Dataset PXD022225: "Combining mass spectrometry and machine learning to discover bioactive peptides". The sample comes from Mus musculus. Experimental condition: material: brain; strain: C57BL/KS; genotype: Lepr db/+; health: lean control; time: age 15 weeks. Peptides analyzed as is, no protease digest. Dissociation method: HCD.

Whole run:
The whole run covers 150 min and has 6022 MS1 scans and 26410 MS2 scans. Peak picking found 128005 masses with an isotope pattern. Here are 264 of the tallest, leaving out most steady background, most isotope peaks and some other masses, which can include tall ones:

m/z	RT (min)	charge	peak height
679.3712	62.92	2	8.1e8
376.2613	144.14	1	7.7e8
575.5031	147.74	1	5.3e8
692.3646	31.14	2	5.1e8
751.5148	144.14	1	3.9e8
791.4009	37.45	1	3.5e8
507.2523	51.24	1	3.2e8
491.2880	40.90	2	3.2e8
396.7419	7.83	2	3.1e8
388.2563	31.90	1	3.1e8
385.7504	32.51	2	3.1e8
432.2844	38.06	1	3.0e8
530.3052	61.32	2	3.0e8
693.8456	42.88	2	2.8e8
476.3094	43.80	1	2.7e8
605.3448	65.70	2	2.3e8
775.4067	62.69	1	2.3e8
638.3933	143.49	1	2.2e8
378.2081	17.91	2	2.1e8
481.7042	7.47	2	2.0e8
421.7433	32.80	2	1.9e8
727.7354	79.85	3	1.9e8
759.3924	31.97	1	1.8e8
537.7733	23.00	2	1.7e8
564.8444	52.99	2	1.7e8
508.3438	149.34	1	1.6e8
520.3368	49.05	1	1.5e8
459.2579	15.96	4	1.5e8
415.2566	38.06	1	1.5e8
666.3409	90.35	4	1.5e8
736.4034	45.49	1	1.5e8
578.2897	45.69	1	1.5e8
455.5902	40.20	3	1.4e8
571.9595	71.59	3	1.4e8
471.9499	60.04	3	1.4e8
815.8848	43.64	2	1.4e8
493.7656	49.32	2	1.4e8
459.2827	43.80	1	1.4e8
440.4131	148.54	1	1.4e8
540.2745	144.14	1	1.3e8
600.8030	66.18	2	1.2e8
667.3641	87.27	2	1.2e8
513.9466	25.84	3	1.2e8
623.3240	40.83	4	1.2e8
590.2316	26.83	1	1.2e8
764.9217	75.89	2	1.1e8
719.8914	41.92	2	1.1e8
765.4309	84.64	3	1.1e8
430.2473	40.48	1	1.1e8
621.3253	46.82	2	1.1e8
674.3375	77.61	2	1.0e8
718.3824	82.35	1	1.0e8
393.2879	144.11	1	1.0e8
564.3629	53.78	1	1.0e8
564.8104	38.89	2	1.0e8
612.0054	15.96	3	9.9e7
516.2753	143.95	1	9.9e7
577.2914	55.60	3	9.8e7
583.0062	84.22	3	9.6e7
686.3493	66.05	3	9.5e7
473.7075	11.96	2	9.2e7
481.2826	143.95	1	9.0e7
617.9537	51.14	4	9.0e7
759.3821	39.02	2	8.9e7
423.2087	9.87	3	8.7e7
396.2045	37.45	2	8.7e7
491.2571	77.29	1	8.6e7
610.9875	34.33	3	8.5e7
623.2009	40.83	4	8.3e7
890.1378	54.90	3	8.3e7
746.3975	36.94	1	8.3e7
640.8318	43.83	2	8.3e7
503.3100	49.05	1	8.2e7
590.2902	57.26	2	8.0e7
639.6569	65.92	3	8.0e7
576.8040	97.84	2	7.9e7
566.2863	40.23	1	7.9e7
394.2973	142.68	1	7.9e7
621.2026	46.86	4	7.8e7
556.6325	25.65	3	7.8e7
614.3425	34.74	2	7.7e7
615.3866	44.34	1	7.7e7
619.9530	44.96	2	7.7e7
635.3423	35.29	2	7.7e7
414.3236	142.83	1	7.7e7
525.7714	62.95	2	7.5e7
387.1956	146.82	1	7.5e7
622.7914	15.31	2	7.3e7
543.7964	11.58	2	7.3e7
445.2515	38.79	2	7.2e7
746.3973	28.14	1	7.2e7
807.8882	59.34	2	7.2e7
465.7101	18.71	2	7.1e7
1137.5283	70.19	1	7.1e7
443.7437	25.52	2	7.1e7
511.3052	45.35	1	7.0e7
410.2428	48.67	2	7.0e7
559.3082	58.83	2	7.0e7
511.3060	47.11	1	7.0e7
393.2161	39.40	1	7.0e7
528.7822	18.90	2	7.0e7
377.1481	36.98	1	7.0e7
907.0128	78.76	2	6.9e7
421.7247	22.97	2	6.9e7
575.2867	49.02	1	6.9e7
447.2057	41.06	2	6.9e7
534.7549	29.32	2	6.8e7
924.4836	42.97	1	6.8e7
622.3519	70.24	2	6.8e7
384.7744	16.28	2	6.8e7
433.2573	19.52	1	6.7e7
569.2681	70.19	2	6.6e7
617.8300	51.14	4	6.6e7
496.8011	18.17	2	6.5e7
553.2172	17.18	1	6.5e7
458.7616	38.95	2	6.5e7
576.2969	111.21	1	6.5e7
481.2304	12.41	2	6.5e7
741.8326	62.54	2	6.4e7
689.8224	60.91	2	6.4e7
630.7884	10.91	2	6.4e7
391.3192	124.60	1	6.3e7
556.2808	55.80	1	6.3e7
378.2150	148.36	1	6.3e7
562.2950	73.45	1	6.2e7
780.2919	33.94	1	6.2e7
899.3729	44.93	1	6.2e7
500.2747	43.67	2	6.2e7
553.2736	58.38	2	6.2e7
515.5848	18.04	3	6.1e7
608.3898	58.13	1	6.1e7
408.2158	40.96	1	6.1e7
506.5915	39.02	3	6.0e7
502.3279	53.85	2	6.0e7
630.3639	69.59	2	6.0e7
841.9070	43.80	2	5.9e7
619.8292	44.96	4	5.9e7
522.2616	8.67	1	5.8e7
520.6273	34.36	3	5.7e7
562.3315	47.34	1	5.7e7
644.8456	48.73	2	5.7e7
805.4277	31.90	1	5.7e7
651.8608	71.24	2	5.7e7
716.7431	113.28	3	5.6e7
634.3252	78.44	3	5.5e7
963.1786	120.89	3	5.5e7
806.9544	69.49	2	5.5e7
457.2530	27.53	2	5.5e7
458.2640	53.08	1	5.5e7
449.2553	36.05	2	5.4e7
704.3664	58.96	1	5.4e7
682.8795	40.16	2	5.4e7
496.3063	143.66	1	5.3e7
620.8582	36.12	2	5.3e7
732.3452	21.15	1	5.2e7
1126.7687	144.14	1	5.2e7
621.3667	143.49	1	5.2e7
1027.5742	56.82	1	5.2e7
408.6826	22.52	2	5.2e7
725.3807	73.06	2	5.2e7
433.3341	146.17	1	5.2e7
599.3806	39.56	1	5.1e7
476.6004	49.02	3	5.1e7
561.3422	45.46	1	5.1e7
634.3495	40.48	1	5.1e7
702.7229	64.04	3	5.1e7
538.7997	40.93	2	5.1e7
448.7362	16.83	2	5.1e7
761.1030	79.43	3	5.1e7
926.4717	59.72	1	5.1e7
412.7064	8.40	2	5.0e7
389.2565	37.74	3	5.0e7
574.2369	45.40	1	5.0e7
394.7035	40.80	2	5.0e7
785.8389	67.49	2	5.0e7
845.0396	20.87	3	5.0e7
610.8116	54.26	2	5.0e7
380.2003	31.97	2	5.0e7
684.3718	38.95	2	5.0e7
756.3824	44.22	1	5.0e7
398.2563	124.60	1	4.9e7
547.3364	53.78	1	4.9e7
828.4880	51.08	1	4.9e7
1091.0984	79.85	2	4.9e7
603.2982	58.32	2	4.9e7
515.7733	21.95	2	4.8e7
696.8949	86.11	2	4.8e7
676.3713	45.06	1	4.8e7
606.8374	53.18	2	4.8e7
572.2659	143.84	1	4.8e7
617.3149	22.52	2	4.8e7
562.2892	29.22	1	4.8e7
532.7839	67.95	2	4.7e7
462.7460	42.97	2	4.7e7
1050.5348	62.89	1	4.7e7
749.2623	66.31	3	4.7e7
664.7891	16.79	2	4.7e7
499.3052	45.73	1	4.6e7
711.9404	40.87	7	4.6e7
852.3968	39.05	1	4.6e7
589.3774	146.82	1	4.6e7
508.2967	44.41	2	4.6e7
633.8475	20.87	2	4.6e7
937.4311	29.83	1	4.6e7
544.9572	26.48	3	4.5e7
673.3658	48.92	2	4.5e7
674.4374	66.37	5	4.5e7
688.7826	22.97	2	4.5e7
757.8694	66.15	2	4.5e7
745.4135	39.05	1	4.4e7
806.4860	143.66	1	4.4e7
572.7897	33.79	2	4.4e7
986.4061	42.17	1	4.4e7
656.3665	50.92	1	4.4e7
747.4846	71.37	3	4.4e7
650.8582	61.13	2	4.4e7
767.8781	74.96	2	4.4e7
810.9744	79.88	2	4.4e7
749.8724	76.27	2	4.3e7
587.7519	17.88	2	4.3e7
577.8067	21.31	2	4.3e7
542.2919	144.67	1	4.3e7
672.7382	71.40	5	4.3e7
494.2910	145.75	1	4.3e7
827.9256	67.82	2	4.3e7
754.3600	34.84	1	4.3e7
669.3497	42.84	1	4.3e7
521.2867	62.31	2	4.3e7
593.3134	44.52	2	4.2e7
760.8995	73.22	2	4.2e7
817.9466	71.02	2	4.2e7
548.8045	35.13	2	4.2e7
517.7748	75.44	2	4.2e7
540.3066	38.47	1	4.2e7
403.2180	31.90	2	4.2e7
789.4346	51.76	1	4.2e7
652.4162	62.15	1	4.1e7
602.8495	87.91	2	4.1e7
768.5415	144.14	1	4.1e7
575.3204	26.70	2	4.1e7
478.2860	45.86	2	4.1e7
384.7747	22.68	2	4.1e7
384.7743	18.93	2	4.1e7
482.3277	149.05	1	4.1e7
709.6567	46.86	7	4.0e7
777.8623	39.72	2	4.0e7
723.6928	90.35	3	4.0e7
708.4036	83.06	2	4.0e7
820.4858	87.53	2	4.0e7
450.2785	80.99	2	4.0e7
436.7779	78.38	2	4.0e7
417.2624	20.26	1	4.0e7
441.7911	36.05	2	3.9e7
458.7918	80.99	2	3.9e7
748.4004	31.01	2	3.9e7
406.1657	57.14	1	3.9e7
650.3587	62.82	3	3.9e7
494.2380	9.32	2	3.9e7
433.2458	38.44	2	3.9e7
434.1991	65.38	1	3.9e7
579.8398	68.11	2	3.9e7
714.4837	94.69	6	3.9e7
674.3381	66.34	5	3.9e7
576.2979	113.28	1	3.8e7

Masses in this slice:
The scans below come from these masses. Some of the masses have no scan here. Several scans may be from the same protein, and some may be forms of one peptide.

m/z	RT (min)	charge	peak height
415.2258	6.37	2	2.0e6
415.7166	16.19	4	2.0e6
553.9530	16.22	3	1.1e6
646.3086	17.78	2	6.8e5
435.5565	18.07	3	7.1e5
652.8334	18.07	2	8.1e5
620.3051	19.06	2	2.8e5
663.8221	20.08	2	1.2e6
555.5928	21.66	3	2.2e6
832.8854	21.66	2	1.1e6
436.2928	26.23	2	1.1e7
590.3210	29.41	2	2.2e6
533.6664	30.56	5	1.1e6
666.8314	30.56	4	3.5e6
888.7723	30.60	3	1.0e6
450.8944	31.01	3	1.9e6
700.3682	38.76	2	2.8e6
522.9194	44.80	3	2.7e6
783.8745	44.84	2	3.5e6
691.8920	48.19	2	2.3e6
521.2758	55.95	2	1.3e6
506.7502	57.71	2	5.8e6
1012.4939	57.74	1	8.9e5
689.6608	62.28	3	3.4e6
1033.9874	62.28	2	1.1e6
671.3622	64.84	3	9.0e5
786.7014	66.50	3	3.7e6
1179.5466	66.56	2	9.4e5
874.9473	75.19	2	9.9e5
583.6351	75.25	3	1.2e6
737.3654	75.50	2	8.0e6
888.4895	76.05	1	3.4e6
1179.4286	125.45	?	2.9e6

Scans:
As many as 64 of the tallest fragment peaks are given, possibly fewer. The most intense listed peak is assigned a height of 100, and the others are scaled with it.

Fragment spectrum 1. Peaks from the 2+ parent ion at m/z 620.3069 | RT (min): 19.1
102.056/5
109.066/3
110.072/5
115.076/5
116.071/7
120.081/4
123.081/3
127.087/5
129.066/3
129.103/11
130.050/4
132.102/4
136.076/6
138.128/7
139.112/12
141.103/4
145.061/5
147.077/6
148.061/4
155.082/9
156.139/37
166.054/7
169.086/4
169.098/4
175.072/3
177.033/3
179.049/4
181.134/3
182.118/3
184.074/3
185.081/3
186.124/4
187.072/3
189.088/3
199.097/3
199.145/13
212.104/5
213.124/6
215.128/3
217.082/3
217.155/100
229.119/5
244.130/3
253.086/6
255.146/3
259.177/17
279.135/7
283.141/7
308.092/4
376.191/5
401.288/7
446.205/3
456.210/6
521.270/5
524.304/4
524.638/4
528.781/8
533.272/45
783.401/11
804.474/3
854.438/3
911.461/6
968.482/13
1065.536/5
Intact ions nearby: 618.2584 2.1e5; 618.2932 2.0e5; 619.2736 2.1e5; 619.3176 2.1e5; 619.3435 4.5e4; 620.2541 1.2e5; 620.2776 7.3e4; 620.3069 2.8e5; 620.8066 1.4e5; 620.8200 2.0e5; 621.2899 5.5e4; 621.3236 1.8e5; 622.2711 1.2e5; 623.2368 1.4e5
Ion assignments: 136.076 is imm. Y; 147.077 is a2; 175.072 is b2; 212.104 is int(PGG); 244.130 is a3; 283.141 is int(PGGA); 446.205 is int(PGGAY); 521.270 is y5; 533.272 is y11++; 783.401 is y7; 854.438 is y8; 911.461 is y9; 968.482 is y10; 1065.536 is y11
Leading candidate: SSPGGAYVTRSSA - 0.99
Source protein: Vimentin (Vim, P20152)

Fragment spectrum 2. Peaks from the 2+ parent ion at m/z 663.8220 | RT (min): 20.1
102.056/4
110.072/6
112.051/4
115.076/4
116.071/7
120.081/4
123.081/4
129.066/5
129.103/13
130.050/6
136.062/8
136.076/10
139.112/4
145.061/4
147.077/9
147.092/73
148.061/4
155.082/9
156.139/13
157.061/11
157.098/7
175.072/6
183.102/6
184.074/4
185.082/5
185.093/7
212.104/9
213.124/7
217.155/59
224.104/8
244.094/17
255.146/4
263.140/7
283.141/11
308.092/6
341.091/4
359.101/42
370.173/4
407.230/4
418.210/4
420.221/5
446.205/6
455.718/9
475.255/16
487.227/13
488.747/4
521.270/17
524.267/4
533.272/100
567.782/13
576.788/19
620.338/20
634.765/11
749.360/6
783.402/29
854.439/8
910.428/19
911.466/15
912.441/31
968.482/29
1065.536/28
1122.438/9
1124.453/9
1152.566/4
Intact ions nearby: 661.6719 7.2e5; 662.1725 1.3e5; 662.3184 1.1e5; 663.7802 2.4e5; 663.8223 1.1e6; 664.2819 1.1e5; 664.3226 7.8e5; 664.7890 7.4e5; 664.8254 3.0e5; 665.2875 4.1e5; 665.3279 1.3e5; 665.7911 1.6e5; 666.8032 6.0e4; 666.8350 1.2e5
Compared with scan 1, the neutral mass is about 87.03 Da heavier. The peaks in common include that scan's b2, y5, y7, y8, y9, y10, y11 and y11++.
Ion assignments: 129.066 is int(GA); 136.076 is imm. Y; 147.077 is a2; 155.082 is int(PG); 157.061 is b2-H2O; 157.098 is int(SP-CO); 175.072 is b2; 185.093 is int(SP); 212.104 is int(PGG); 244.094 is b3-H2O; 263.140 is int(YV); 283.141 is int(PGGA); 420.221 is y4; 446.205 is int(PGGAY); 521.270 is y5; 524.267 is y11-H2O++; 533.272 is y11++; 567.782 is y12-H2O++; 576.788 is y12++; 620.338 is y6; 783.402 is y7; 854.439 is y8; 911.466 is y9; 968.482 is y10; 1065.536 is y11; 1152.566 is y12
Leading candidate: SSSPGGAYVTRSSA - 0.99
Source protein: Vimentin (Vim, P20152)

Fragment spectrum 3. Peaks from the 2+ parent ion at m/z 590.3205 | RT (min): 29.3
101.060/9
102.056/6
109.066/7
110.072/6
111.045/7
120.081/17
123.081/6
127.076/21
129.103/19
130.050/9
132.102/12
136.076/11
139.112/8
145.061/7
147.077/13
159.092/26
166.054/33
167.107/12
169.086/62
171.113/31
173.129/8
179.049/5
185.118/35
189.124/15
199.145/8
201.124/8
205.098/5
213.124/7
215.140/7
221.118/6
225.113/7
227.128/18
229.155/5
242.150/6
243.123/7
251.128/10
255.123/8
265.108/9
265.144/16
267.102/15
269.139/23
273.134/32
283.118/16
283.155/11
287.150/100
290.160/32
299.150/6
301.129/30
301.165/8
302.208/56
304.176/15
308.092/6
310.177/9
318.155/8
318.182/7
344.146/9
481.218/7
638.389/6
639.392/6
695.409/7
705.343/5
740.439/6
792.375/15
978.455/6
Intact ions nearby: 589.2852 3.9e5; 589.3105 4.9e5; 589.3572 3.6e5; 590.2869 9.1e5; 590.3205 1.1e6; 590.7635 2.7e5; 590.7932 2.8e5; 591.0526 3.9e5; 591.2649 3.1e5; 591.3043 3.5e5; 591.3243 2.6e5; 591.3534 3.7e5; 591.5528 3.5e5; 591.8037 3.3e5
Ion assignments: -
Leading candidate: no reliable match

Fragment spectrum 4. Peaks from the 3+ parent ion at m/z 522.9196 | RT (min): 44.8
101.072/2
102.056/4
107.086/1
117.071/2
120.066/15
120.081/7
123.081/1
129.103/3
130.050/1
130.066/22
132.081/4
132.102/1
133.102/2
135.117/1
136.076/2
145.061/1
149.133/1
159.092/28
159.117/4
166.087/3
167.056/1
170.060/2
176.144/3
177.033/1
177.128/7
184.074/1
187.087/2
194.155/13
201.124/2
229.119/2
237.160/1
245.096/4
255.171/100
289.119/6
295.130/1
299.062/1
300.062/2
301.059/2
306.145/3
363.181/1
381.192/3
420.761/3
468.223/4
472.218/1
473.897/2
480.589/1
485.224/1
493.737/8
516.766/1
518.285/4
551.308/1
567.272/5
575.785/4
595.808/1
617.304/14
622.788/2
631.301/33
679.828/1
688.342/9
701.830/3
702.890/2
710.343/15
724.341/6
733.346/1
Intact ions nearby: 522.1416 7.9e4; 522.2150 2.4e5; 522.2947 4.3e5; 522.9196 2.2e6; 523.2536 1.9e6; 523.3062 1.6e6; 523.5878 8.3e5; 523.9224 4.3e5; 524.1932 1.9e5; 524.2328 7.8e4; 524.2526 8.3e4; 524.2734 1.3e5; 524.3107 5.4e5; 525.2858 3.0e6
Ion assignments: 101.072 is imm. Q; 102.056 is y1-H2O; 120.066 is y1; 120.081 is imm. F; 159.092 is imm. W; 306.145 is y2; 485.224 is b8-NH3++; 493.737 is b8++; 567.272 is b9++; 622.788 is b10-NH3++; 631.301 is b10++; 724.341 is b11++
Leading candidate: NDRTVERDFQWT - 0.90
Source protein: Neurocan core protein (Ncan, P55066)

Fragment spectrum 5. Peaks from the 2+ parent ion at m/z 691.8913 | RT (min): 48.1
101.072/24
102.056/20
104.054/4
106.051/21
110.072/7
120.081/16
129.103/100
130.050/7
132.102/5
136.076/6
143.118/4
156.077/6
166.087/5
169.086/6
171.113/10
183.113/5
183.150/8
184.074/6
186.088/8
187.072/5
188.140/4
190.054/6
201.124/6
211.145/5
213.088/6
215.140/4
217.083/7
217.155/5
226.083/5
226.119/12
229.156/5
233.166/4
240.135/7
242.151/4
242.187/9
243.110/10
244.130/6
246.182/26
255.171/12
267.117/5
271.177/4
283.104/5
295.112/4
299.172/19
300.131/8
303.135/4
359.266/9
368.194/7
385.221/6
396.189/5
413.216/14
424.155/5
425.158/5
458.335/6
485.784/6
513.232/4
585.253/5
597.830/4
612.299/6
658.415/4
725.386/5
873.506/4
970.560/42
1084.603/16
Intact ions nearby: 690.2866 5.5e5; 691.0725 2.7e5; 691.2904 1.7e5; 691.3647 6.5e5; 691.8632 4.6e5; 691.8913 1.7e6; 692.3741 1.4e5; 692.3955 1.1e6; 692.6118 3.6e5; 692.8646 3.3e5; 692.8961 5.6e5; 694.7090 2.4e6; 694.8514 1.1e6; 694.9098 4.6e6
Ion assignments: 101.072 is imm. Q; 102.056 is imm. E; 143.118 is a2; 171.113 is b2; 229.156 is y2-NH3; 246.182 is y2; 271.177 is a3; 299.172 is b3; 300.131 is int(GQN); 359.266 is y3; 385.221 is a4; 396.189 is b4-NH3; 413.216 is b4; 458.335 is y4; 485.784 is y9++; 513.232 is int(PTNAE); 597.830 is y11-H2O++; 612.299 is int(PTNAEV); 658.415 is y6; 873.506 is y8; 970.560 is y9; 1084.603 is y10
Leading candidate: LGQNPTNAEVLKV - 0.99
Source protein: Myosin light polypeptide 6 (Myl6, Q60605) (or a close relative)

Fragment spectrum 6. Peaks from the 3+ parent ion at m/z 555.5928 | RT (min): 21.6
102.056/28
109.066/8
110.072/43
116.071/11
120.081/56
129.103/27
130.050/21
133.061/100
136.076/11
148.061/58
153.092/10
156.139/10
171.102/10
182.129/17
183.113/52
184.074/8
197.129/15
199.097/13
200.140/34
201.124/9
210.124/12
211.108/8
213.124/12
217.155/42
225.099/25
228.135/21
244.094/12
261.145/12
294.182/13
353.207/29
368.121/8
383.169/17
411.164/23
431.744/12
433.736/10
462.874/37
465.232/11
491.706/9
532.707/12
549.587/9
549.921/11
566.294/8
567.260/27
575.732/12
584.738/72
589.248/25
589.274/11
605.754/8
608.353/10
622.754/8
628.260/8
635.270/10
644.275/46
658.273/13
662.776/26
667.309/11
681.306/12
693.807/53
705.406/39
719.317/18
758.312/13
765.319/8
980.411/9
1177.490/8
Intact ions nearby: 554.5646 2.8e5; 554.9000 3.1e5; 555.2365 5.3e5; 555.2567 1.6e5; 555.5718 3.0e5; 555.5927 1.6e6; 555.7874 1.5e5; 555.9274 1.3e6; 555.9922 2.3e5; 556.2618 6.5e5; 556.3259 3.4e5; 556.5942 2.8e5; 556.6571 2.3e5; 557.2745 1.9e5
Ion assignments: 102.056 is imm. E; 110.072 is imm. H; 130.050 is y1-H2O; 148.061 is y1; 200.140 is a2; 210.124 is b2-H2O; 211.108 is b2-NH3; 228.135 is b2; 261.145 is y2; 368.121 is int(HDD); 549.587 is precursor-H2O+++; 549.921 is precursor-H2O+++ isotope; 566.294 is b5-H2O; 605.754 is y10++; 628.260 is y5; 662.776 is y11++; 693.807 is b12-H2O++; 719.317 is y12++; 765.319 is y6; 980.411 is y8
Leading candidate: QVINETSQHHDDLE - 0.99
Source protein: Vimentin (Vim, P20152)

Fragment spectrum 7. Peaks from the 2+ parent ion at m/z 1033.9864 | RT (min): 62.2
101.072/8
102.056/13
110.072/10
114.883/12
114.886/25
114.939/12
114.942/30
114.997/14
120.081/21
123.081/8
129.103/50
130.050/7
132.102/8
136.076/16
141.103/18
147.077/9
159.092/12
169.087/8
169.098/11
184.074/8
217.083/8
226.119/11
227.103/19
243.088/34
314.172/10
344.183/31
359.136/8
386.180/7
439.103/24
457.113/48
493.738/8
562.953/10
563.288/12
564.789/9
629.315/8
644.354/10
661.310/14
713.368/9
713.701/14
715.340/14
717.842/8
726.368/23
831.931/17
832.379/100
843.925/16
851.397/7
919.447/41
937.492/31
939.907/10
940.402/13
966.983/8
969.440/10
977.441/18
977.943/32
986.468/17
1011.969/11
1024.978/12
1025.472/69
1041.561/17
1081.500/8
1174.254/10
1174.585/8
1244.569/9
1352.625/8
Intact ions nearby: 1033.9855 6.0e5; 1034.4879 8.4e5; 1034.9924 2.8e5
Ion assignments: 101.072 is imm. Q; 102.056 is imm. E; 120.081 is imm. F; 132.102 is y1; 159.092 is imm. W; 386.180 is b3; 493.738 is b8++; 715.340 is b6; 832.379 is b13++; 919.447 is y15++; 969.440 is b8-NH3; 986.468 is b8; 1024.978 is precursor-H2O++; 1025.472 is precursor-NH3++; 1081.500 is y9; 1244.569 is b10-NH3; 1352.625 is y11
Leading candidate: NDRTVERDFQWTDNTGL - 0.90
Source protein: Neurocan core protein (Ncan, P55066)

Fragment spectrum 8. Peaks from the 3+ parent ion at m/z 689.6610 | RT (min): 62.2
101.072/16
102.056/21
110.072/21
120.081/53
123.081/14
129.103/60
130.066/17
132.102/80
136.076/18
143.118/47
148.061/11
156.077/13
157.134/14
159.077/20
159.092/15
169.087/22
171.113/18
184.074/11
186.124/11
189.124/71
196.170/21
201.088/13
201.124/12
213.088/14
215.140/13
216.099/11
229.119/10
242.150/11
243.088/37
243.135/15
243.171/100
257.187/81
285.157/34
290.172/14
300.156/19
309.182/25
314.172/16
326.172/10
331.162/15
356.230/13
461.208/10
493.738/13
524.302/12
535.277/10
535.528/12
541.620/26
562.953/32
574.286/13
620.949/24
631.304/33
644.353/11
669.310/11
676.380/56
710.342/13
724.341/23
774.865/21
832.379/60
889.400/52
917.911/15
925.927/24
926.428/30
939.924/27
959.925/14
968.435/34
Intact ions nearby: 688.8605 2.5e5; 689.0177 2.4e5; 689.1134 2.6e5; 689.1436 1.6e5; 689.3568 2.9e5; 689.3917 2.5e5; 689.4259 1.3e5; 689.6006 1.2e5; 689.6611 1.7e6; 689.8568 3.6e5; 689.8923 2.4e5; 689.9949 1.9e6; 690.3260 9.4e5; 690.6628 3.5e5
The same neutral mass as scan 7, in a different charge state and at about the same time. The peaks in common include scan 7's b8++, b13++ and y1.
Ion assignments: 101.072 is imm. Q; 102.056 is imm. E; 120.081 is imm. F; 132.102 is y1; 159.092 is imm. W; 171.113 is y2-H2O; 189.124 is y2; 290.172 is y3; 493.738 is b8++; 631.304 is b10++; 724.341 is b11++; 774.865 is b12++; 832.379 is b13++; 889.400 is b14++; 939.924 is b15++; 959.925 is b16-NH3++; 968.435 is b16++
Leading candidate: NDRTVERDFQWTDNTGL - 0.99
Source protein: Neurocan core protein (Ncan, P55066)

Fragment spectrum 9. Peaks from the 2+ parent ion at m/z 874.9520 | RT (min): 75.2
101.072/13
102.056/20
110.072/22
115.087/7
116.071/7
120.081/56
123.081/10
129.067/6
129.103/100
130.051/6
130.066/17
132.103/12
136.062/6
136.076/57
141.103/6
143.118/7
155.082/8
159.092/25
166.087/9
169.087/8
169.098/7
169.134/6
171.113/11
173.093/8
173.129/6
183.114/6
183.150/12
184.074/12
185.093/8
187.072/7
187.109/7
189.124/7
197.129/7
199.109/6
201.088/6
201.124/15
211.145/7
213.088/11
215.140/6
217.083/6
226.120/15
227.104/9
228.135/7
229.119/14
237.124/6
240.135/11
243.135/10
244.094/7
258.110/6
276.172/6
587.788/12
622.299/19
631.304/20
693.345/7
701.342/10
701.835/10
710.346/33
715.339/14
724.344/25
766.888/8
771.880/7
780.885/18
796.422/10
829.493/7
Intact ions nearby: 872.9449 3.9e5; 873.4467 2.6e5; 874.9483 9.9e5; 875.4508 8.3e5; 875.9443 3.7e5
Ion assignments: 102.056 is imm. E; 110.072 is imm. H; 120.081 is imm. F; 132.103 is y1; 159.092 is imm. W; 171.113 is y2-H2O; 189.124 is y2; 276.172 is b2; 587.788 is b10++; 622.299 is b11-H2O++; 631.304 is b11++; 715.339 is b12-H2O++; 724.344 is b12++; 771.880 is b13-H2O++; 780.885 is b13++
Leading candidate: KFINSFGHENSWIGL - 0.90
Source protein: Neurocan core protein (Ncan, P55066)

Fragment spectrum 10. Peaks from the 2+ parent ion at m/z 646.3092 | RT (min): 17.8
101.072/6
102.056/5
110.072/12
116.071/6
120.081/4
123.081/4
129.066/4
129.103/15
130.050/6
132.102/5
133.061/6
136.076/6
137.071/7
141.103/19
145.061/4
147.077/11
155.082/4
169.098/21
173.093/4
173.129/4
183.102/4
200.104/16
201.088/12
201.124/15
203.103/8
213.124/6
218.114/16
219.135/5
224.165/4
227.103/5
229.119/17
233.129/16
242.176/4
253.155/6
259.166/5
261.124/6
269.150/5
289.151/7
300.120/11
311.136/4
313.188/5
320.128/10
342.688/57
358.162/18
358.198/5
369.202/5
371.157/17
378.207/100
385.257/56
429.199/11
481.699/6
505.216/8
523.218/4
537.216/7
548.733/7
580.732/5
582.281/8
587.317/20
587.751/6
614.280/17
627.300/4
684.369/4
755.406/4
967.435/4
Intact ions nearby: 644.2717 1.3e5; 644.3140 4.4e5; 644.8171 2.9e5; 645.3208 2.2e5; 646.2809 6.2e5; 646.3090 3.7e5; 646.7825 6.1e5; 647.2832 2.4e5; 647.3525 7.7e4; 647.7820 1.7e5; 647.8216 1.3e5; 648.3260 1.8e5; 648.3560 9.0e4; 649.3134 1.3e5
Ion assignments: -
Leading candidate: no confident match

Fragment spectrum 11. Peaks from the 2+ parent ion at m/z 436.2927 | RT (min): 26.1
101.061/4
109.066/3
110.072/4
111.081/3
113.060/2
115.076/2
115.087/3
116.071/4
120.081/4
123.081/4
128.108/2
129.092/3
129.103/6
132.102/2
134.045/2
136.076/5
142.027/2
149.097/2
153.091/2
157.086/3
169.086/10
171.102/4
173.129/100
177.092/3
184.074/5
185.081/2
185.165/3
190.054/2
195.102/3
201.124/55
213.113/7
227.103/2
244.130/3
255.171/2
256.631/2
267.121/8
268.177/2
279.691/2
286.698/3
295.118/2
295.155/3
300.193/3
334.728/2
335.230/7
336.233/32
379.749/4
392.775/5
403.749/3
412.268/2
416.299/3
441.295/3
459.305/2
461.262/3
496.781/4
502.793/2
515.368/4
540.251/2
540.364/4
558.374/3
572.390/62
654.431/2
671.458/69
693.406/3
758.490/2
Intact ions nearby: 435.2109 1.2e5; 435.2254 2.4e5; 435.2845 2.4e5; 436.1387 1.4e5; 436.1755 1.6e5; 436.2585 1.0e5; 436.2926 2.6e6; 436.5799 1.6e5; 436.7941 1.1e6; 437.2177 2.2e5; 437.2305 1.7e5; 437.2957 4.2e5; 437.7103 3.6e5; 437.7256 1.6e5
Ion assignments: 132.102 is y1; 173.129 is a2; 201.124 is b2; 286.698 is y5++; 300.193 is b3; 336.233 is y6++; 392.775 is y7++; 412.268 is int(VGVR); 416.299 is y3; 441.295 is int(GVRK); 515.368 is y4; 572.390 is y5; 654.431 is y6-NH3; 671.458 is y6
Leading candidate: SLVGVRKI - 0.99
Source protein: Neurocan core protein (Ncan, P55066)

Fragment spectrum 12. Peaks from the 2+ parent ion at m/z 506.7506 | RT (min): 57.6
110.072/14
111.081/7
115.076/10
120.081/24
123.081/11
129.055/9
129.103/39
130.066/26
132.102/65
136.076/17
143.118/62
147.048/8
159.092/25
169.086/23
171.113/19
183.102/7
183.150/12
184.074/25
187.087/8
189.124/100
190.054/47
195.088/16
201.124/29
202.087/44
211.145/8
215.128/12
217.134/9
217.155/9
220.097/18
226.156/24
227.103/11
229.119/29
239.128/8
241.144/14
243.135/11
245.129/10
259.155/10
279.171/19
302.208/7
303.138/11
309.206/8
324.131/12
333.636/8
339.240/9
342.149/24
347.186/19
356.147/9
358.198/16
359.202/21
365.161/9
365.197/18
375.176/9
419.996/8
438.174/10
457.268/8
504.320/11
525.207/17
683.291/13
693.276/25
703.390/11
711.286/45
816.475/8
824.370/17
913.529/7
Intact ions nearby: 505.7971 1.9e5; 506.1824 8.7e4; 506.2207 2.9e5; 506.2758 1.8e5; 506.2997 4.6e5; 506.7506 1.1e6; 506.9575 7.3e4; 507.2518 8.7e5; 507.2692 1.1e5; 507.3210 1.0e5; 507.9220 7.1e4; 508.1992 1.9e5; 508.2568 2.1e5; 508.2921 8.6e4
Against scan 9, the neutral mass is about 736.40 Da lighter. Recurring here: that scan's y1 and y2. Shifted by that mass, divided by the ion's charge: that scan's b12++ to 356.147 (b6++ here).
Ion assignments: 110.072 is imm. H; 132.102 is y1; 159.092 is imm. W; 171.113 is y2-H2O; 189.124 is y2; 195.088 is b2; 302.208 is y3; 324.131 is b3; 356.147 is b6++; 438.174 is b4; 525.207 is b5; 683.291 is a6; 693.276 is b6-H2O; 711.286 is b6; 824.370 is b7
Leading candidate: GHENSWIGL - 0.99
Source protein: Neurocan core protein (Ncan, P55066)

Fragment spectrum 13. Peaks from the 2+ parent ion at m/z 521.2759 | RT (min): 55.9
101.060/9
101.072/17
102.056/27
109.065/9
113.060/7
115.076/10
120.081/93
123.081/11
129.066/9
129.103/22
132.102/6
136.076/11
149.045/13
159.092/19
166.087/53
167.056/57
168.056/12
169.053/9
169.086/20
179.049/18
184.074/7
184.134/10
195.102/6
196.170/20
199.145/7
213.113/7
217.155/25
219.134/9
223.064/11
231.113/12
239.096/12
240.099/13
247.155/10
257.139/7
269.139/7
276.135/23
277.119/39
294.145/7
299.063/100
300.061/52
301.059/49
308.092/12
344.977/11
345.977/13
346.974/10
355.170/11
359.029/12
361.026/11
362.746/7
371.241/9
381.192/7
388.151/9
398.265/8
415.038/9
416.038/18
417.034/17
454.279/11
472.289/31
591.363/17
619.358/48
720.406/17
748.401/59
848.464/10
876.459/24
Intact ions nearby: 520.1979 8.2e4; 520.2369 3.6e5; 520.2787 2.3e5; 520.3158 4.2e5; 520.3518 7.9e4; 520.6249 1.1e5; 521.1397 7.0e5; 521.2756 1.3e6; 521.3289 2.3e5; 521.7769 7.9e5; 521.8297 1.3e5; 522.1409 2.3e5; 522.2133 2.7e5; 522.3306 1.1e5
Ion assignments: 101.072 is imm. Q; 102.056 is imm. E; 120.081 is imm. F; 166.087 is y1; 276.135 is y2-H2O; 277.119 is y2-NH3; 294.145 is y2; 371.241 is b3; 454.279 is b4-H2O; 472.289 is b4; 591.363 is a5; 619.358 is b5; 720.406 is a6; 748.401 is b6; 848.464 is a7; 876.459 is b7
Leading candidate: RTITFEQF - 0.90
Source protein: Tubulin polymerization-promoting protein (Tppp, Q7TQD2)

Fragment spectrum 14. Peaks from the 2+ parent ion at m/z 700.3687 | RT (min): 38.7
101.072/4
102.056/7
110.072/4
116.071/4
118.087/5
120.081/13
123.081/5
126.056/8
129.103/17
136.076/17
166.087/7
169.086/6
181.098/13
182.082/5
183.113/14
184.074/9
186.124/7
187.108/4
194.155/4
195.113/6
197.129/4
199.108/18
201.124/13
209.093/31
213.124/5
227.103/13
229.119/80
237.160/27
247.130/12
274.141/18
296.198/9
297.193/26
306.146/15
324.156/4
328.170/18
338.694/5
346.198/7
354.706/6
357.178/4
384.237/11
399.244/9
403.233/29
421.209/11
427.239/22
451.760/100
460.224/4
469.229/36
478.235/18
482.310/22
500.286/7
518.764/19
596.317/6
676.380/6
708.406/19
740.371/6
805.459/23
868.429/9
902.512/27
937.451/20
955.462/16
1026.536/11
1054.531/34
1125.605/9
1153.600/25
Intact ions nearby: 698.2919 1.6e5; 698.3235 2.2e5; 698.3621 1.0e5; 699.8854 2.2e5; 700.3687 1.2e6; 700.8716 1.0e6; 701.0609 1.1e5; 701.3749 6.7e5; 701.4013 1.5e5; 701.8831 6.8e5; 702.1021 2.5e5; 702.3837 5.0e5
Ion assignments: 101.072 is imm. Q; 102.056 is imm. E; 118.087 is y1; 229.119 is y2-H2O; 247.130 is y2; 346.198 is y3; 384.237 is b3; 469.229 is b9-H2O++; 478.235 is b9++; 518.764 is b10-H2O++; 596.317 is b5; 740.371 is b7; 868.429 is b8; 937.451 is b9-H2O; 955.462 is b9; 1026.536 is a10; 1054.531 is b10; 1125.605 is a11; 1153.600 is b11
Leading candidate: RINPDGSQSVVEV - 0.99
Source protein: Protein canopy homolog 2 (Cnpy2, Q9QXT0)

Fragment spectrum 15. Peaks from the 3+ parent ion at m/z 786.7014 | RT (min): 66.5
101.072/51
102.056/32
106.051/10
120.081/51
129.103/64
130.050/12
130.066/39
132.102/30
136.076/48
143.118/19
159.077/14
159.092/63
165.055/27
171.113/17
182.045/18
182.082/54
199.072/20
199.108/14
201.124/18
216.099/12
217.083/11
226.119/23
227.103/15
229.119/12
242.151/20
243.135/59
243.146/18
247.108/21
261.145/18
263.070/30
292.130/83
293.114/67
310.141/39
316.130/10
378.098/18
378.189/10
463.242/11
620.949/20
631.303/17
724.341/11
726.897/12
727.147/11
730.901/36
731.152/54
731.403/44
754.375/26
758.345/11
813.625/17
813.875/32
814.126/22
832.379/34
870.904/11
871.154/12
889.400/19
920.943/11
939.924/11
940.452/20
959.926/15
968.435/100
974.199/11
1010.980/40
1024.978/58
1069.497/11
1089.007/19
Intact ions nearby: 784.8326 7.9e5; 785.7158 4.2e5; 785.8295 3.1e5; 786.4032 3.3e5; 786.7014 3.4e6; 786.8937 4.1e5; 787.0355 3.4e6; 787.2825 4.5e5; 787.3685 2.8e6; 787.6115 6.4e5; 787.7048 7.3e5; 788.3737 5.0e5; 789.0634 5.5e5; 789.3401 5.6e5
Against scan 8, the neutral mass is about 291.12 Da heavier. Recurring here: that scan's b10++, b11++, b13++, b14++, b15++ and b16++.
Ion assignments: 101.072 is imm. Q; 102.056 is imm. E; 120.081 is imm. F; 136.076 is imm. Y; 159.092 is imm. W; 182.082 is y1; 292.130 is y2-H2O; 293.114 is y2-NH3; 310.141 is y2; 631.303 is b10++; 724.341 is b11++; 832.379 is b13++; 889.400 is b14++; 939.924 is b15++; 959.926 is b16-NH3++; 968.435 is b16++; 1024.978 is b17++; 1089.007 is b18++
Leading candidate: NDRTVERDFQWTDNTGLQY - 0.90
Source protein: Neurocan core protein (Ncan, P55066)

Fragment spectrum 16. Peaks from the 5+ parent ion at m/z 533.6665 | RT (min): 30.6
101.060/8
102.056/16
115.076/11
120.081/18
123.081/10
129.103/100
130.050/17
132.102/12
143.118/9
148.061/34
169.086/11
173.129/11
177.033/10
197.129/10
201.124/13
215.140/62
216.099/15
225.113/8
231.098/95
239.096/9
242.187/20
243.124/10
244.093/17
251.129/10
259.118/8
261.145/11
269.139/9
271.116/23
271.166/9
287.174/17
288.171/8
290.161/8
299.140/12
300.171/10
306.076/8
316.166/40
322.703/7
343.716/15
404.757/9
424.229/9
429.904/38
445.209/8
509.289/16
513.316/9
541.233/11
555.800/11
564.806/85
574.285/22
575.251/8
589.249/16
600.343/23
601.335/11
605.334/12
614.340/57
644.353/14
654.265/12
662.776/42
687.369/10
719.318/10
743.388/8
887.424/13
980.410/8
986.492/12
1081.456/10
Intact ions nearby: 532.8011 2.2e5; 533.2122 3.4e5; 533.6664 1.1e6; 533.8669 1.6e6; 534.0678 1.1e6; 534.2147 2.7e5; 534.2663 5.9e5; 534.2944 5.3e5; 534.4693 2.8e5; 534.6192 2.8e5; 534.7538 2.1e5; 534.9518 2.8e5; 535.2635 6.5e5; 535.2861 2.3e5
Compared with scan 6, the neutral mass is about 999.54 Da heavier. Shared peaks include that scan's y1, y2, y8, y11++ and y12++.
Ion assignments: 102.056 is imm. E; 130.050 is y1-H2O; 148.061 is y1; 242.187 is b2; 261.145 is y2; 541.233 is y9++; 555.800 is b10-H2O++; 564.806 is b10++; 605.334 is b11-H2O++; 614.340 is b11++; 654.265 is y11-NH3++; 662.776 is y11++; 719.318 is y12++; 980.410 is y8; 1081.456 is y9
Leading candidate: IKTVETRDGQVINETSQHHDDLE - 0.90
Source protein: Vimentin (Vim, P20152)

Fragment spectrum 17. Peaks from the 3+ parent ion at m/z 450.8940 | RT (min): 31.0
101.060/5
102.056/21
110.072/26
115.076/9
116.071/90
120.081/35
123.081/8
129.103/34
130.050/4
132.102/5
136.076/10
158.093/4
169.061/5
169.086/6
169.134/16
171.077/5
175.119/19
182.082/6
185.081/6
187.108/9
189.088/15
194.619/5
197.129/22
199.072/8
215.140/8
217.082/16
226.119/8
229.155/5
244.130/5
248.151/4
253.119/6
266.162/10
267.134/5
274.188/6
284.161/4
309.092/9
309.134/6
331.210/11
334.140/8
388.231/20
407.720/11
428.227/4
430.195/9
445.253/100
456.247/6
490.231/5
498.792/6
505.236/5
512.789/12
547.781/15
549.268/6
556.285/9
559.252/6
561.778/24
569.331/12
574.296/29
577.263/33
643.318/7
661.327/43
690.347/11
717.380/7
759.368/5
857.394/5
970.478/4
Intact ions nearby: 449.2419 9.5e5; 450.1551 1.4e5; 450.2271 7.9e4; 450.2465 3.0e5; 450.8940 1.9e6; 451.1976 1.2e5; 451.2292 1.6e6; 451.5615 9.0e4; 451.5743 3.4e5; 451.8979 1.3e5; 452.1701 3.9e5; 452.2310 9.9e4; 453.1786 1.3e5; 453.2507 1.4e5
Ion assignments: 102.056 is imm. E; 120.081 is imm. F; 158.093 is y1-NH3; 175.119 is y1; 189.088 is int(SE-CO); 194.619 is y4++; 199.072 is int(SE-H2O); 217.082 is int(SE); 226.119 is b2-H2O; 244.130 is b2; 274.188 is y2; 331.210 is y3; 334.140 is int(GEF); 388.231 is y4; 428.227 is y5-NH3; 430.195 is b4; 445.253 is y5; 549.268 is a5; 556.285 is y6-H2O; 559.252 is b5-H2O; 574.296 is y6; 577.263 is b5; 643.318 is y7-H2O; 661.327 is y7; 690.347 is b6; 759.368 is b7-H2O
Leading candidate: DKGEFLSEGGGVR - 0.90
Source protein: Fibrinogen alpha chain (Fga, E9PV24)

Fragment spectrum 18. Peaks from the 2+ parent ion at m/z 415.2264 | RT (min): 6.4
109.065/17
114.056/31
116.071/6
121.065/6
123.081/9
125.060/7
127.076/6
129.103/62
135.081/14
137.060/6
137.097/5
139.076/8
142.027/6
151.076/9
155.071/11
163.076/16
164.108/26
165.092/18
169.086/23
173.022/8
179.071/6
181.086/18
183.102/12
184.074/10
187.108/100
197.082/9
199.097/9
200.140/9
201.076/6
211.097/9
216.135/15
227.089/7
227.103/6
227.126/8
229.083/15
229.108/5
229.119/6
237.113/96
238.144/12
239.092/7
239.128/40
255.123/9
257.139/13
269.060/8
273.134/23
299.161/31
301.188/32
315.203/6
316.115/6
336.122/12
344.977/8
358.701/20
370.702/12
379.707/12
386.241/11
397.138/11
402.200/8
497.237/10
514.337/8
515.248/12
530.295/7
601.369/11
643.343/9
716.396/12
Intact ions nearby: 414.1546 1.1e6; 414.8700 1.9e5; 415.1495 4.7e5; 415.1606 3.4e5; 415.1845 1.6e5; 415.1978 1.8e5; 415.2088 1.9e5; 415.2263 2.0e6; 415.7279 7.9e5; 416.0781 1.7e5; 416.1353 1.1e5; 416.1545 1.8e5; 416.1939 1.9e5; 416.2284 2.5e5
Ion assignments: 114.056 is b1; 187.108 is y2; 229.083 is b2; 301.188 is y6++; 315.203 is y3; 316.115 is b3; 358.701 is y7++; 370.702 is b7++; 386.241 is y4; 402.200 is int(DSKA); 497.237 is b5-H2O; 514.337 is y5; 515.248 is b5; 601.369 is y6; 643.343 is b6; 716.396 is y7
Leading candidate: (ac)-ADSKAKPA - 0.99
Source protein: Tubulin polymerization-promoting protein (Tppp, Q7TQD2)

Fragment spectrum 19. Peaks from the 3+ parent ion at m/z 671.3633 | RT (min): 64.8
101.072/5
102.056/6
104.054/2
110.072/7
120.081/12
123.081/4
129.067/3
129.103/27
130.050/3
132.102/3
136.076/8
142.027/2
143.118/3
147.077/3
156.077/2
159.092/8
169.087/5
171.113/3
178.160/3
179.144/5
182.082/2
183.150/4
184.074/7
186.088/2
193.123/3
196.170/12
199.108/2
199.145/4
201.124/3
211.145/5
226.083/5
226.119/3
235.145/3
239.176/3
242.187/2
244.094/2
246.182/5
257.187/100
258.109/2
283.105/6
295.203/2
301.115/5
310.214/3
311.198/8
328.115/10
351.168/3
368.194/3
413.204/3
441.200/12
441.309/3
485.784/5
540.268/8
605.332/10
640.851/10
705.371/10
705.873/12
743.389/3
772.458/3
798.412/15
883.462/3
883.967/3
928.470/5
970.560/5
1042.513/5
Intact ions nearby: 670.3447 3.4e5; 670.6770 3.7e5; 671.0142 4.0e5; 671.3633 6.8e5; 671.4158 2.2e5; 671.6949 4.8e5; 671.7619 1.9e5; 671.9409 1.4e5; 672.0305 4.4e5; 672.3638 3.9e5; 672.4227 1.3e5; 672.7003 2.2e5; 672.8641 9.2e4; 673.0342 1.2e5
Against scan 5, this peptide measures about 629.30 Da heavier. The peaks in common include scan 5's y2, y9 and y9++. Shifted by that mass: that scan's b3 to 928.470 (b9 here), b4 to 1042.513 (b10 here).
Ion assignments: 101.072 is imm. Q; 102.056 is imm. E; 104.054 is imm. M; 246.182 is y2; 441.309 is y4-NH3; 485.784 is y9++; 743.389 is b7; 772.458 is y7; 928.470 is b9; 970.560 is y9; 1042.513 is b10
Leading candidate: GDVMRALGQNPTNAEVLKV - 0.90
Source protein: Myosin light polypeptide 6 (Myl6, Q60605)

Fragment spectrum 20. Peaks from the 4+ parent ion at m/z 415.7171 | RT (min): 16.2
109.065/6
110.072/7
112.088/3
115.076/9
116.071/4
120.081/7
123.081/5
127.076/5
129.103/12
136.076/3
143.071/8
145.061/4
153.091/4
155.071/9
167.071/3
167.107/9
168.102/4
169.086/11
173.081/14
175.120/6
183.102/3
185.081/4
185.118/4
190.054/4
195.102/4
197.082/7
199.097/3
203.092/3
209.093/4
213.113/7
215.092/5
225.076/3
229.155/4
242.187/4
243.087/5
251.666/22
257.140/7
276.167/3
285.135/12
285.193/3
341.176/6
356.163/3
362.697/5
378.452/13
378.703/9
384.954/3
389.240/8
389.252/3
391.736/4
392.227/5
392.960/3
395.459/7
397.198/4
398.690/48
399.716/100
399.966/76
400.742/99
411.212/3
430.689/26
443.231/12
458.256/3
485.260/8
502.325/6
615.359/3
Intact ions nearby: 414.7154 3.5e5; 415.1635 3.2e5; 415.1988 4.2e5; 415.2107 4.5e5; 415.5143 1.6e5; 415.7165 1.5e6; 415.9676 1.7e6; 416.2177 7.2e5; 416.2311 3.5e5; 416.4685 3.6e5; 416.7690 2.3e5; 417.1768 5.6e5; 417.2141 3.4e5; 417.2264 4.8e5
Ion assignments: 112.088 is imm. R-NH3; 175.120 is y1; 190.054 is b1; 276.167 is y2; 389.252 is y3; 391.736 is y7-H2O++; 392.227 is y7-NH3++; 399.716 is precursor-CH4SO++++; 399.966 is precursor-CH4SO++++ isotope; 400.742 is y7++; 411.212 is precursor-H2O++++; 430.689 is b6++; 458.256 is y8++; 615.359 is y5-NH3
Leading candidate: (ac)-M(ox)QRRDDPASRLTR - 0.99
Source protein: KH domain-containing, RNA-binding, signal transduction-associated protein 1 (Khdrbs1, Q60749)

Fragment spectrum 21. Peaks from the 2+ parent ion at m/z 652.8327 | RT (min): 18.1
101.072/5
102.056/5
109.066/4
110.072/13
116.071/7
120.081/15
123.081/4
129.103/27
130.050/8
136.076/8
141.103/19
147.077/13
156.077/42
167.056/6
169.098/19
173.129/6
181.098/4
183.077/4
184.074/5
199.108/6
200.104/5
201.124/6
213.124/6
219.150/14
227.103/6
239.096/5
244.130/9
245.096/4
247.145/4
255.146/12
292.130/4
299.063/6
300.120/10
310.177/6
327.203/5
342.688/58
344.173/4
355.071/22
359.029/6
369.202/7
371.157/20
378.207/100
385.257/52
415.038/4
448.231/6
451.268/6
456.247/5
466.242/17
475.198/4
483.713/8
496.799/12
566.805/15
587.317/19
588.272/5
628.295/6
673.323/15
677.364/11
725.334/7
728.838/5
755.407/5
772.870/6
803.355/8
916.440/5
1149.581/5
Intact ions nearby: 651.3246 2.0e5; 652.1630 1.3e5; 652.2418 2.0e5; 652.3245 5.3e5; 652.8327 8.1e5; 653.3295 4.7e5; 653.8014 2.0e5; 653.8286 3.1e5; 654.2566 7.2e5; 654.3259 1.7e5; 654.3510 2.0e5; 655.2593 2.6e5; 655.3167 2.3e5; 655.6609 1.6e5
Ion assignments: 102.056 is imm. E; 110.072 is imm. H; 156.077 is y1; 255.146 is y2; 371.157 is b4; 451.268 is y4; 566.805 is y10++; 628.295 is b6; 677.364 is y6; 1149.581 is b11
Leading candidate: GDPTKEPEPVVH - 0.99
Source protein: NADH dehydrogenase [ubiquinone] 1 beta subcomplex subunit 8, mitochondrial (Ndufb8, Q9D6J5)

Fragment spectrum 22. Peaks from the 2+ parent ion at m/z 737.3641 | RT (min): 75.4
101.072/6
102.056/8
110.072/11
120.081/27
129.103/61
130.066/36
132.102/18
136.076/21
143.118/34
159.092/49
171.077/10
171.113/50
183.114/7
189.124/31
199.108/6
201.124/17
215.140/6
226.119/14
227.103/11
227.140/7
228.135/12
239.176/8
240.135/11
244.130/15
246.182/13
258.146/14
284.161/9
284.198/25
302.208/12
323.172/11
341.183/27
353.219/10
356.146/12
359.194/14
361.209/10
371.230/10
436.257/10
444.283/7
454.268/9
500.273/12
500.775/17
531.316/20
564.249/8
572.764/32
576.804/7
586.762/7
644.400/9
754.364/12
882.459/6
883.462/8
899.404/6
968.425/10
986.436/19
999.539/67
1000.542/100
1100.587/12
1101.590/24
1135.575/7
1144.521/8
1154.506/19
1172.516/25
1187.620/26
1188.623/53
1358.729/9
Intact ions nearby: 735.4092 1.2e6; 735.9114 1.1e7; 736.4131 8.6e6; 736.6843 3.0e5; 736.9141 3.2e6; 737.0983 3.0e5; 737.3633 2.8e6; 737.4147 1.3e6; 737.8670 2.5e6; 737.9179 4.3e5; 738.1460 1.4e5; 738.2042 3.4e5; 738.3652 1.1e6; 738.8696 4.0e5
Compared with scan 9, this peptide measures about 275.18 Da lighter. Recurring here: scan 9's y1 and y2. Shifted by that mass, divided by the ion's charge: scan 9's b12++ to 586.762 (b10++ here).
Ion assignments: 102.056 is imm. E; 110.072 is imm. H; 120.081 is imm. F; 132.102 is y1; 159.092 is imm. W; 189.124 is y2; 228.135 is b2; 302.208 is y3; 586.762 is b10++; 899.404 is b8; 968.425 is b9-H2O; 986.436 is b9; 1144.521 is a10; 1154.506 is b10-H2O; 1172.516 is b10
Leading candidate: INSFGHENSWIGL - 0.99
Source protein: Neurocan core protein (Ncan, P55066)
Apparently also in the isolation window: LGISTPEELGLDKV, charge 2, m/z 735.91; its peaks: 171.113 is b2; 246.182 is y2; 284.198 is b3; 361.209 is y3; 371.230 is b4; 531.316 is y5; 644.400 is y6; 999.539 is y9; 1100.587 is y10; 1187.620 is y11

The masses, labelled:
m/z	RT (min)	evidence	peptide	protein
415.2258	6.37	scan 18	(ac)-ADSKAKPA	Tppp
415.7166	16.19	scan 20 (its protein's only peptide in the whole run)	(ac)-M(ox)QRRDDPASRLTR	Khdrbs1 (rests on one peptide)
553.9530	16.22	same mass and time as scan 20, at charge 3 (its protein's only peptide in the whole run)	(ac)-M(ox)QRRDDPASRLTR	Khdrbs1 (rests on one peptide)
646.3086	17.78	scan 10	no label	-
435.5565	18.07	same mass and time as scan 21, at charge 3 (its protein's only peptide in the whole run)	GDPTKEPEPVVH	Ndufb8 (rests on one peptide)
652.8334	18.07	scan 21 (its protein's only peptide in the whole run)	GDPTKEPEPVVH	Ndufb8 (rests on one peptide)
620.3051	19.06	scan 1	SSPGGAYVTRSSA	Vim
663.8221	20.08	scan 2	SSSPGGAYVTRSSA	Vim
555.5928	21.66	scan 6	QVINETSQHHDDLE	Vim
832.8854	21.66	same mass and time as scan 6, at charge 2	QVINETSQHHDDLE	Vim
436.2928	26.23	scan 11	SLVGVRKI	Ncan
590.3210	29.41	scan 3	no label	-
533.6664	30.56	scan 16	IKTVETRDGQVINETSQHHDDLE	Vim
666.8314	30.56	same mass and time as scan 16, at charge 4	IKTVETRDGQVINETSQHHDDLE	Vim
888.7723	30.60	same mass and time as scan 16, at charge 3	IKTVETRDGQVINETSQHHDDLE	Vim
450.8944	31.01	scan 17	DKGEFLSEGGGVR	Fga
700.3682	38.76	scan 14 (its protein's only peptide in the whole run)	RINPDGSQSVVEV	Cnpy2 (rests on one peptide)
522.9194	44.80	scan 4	NDRTVERDFQWT	Ncan
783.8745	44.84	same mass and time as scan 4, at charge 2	NDRTVERDFQWT	Ncan
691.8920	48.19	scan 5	LGQNPTNAEVLKV	Myl6 (or a close relative)
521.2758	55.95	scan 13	RTITFEQF	Tppp
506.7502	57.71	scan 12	GHENSWIGL	Ncan
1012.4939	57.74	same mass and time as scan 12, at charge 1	GHENSWIGL	Ncan
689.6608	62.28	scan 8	NDRTVERDFQWTDNTGL	Ncan
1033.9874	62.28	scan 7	NDRTVERDFQWTDNTGL	Ncan
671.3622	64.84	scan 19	GDVMRALGQNPTNAEVLKV	Myl6
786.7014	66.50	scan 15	NDRTVERDFQWTDNTGLQY	Ncan
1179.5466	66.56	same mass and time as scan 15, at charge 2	NDRTVERDFQWTDNTGLQY	Ncan
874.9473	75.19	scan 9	KFINSFGHENSWIGL	Ncan
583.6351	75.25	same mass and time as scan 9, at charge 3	KFINSFGHENSWIGL	Ncan
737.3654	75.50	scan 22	INSFGHENSWIGL	Ncan
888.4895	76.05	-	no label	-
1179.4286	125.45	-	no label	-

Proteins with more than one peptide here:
- Scans 1, 2, 6 and 16: 4 peptides of Vimentin (Vim, P20152). These scans cover residues 54-67 and 444-466 of its 466 residues.
- Scans 4, 7, 8, 9, 11, 12, 15 and 22: 7 peptides of Neurocan core protein (Ncan, P55066). These scans cover residues 1085-1118 and 1177-1184 of its 1268 residues.
- Scans 5 and 19: 2 peptides of Myosin light polypeptide 6 (Myl6, Q60605). These scans cover residues 33-51 of its 151 residues. 1 of the peptides could also come from a close relative.
- Scans 13 and 18: 2 peptides of Tubulin polymerization-promoting protein (Tppp, Q7TQD2). These scans cover residues 2-9 and 108-115 of its 218 residues.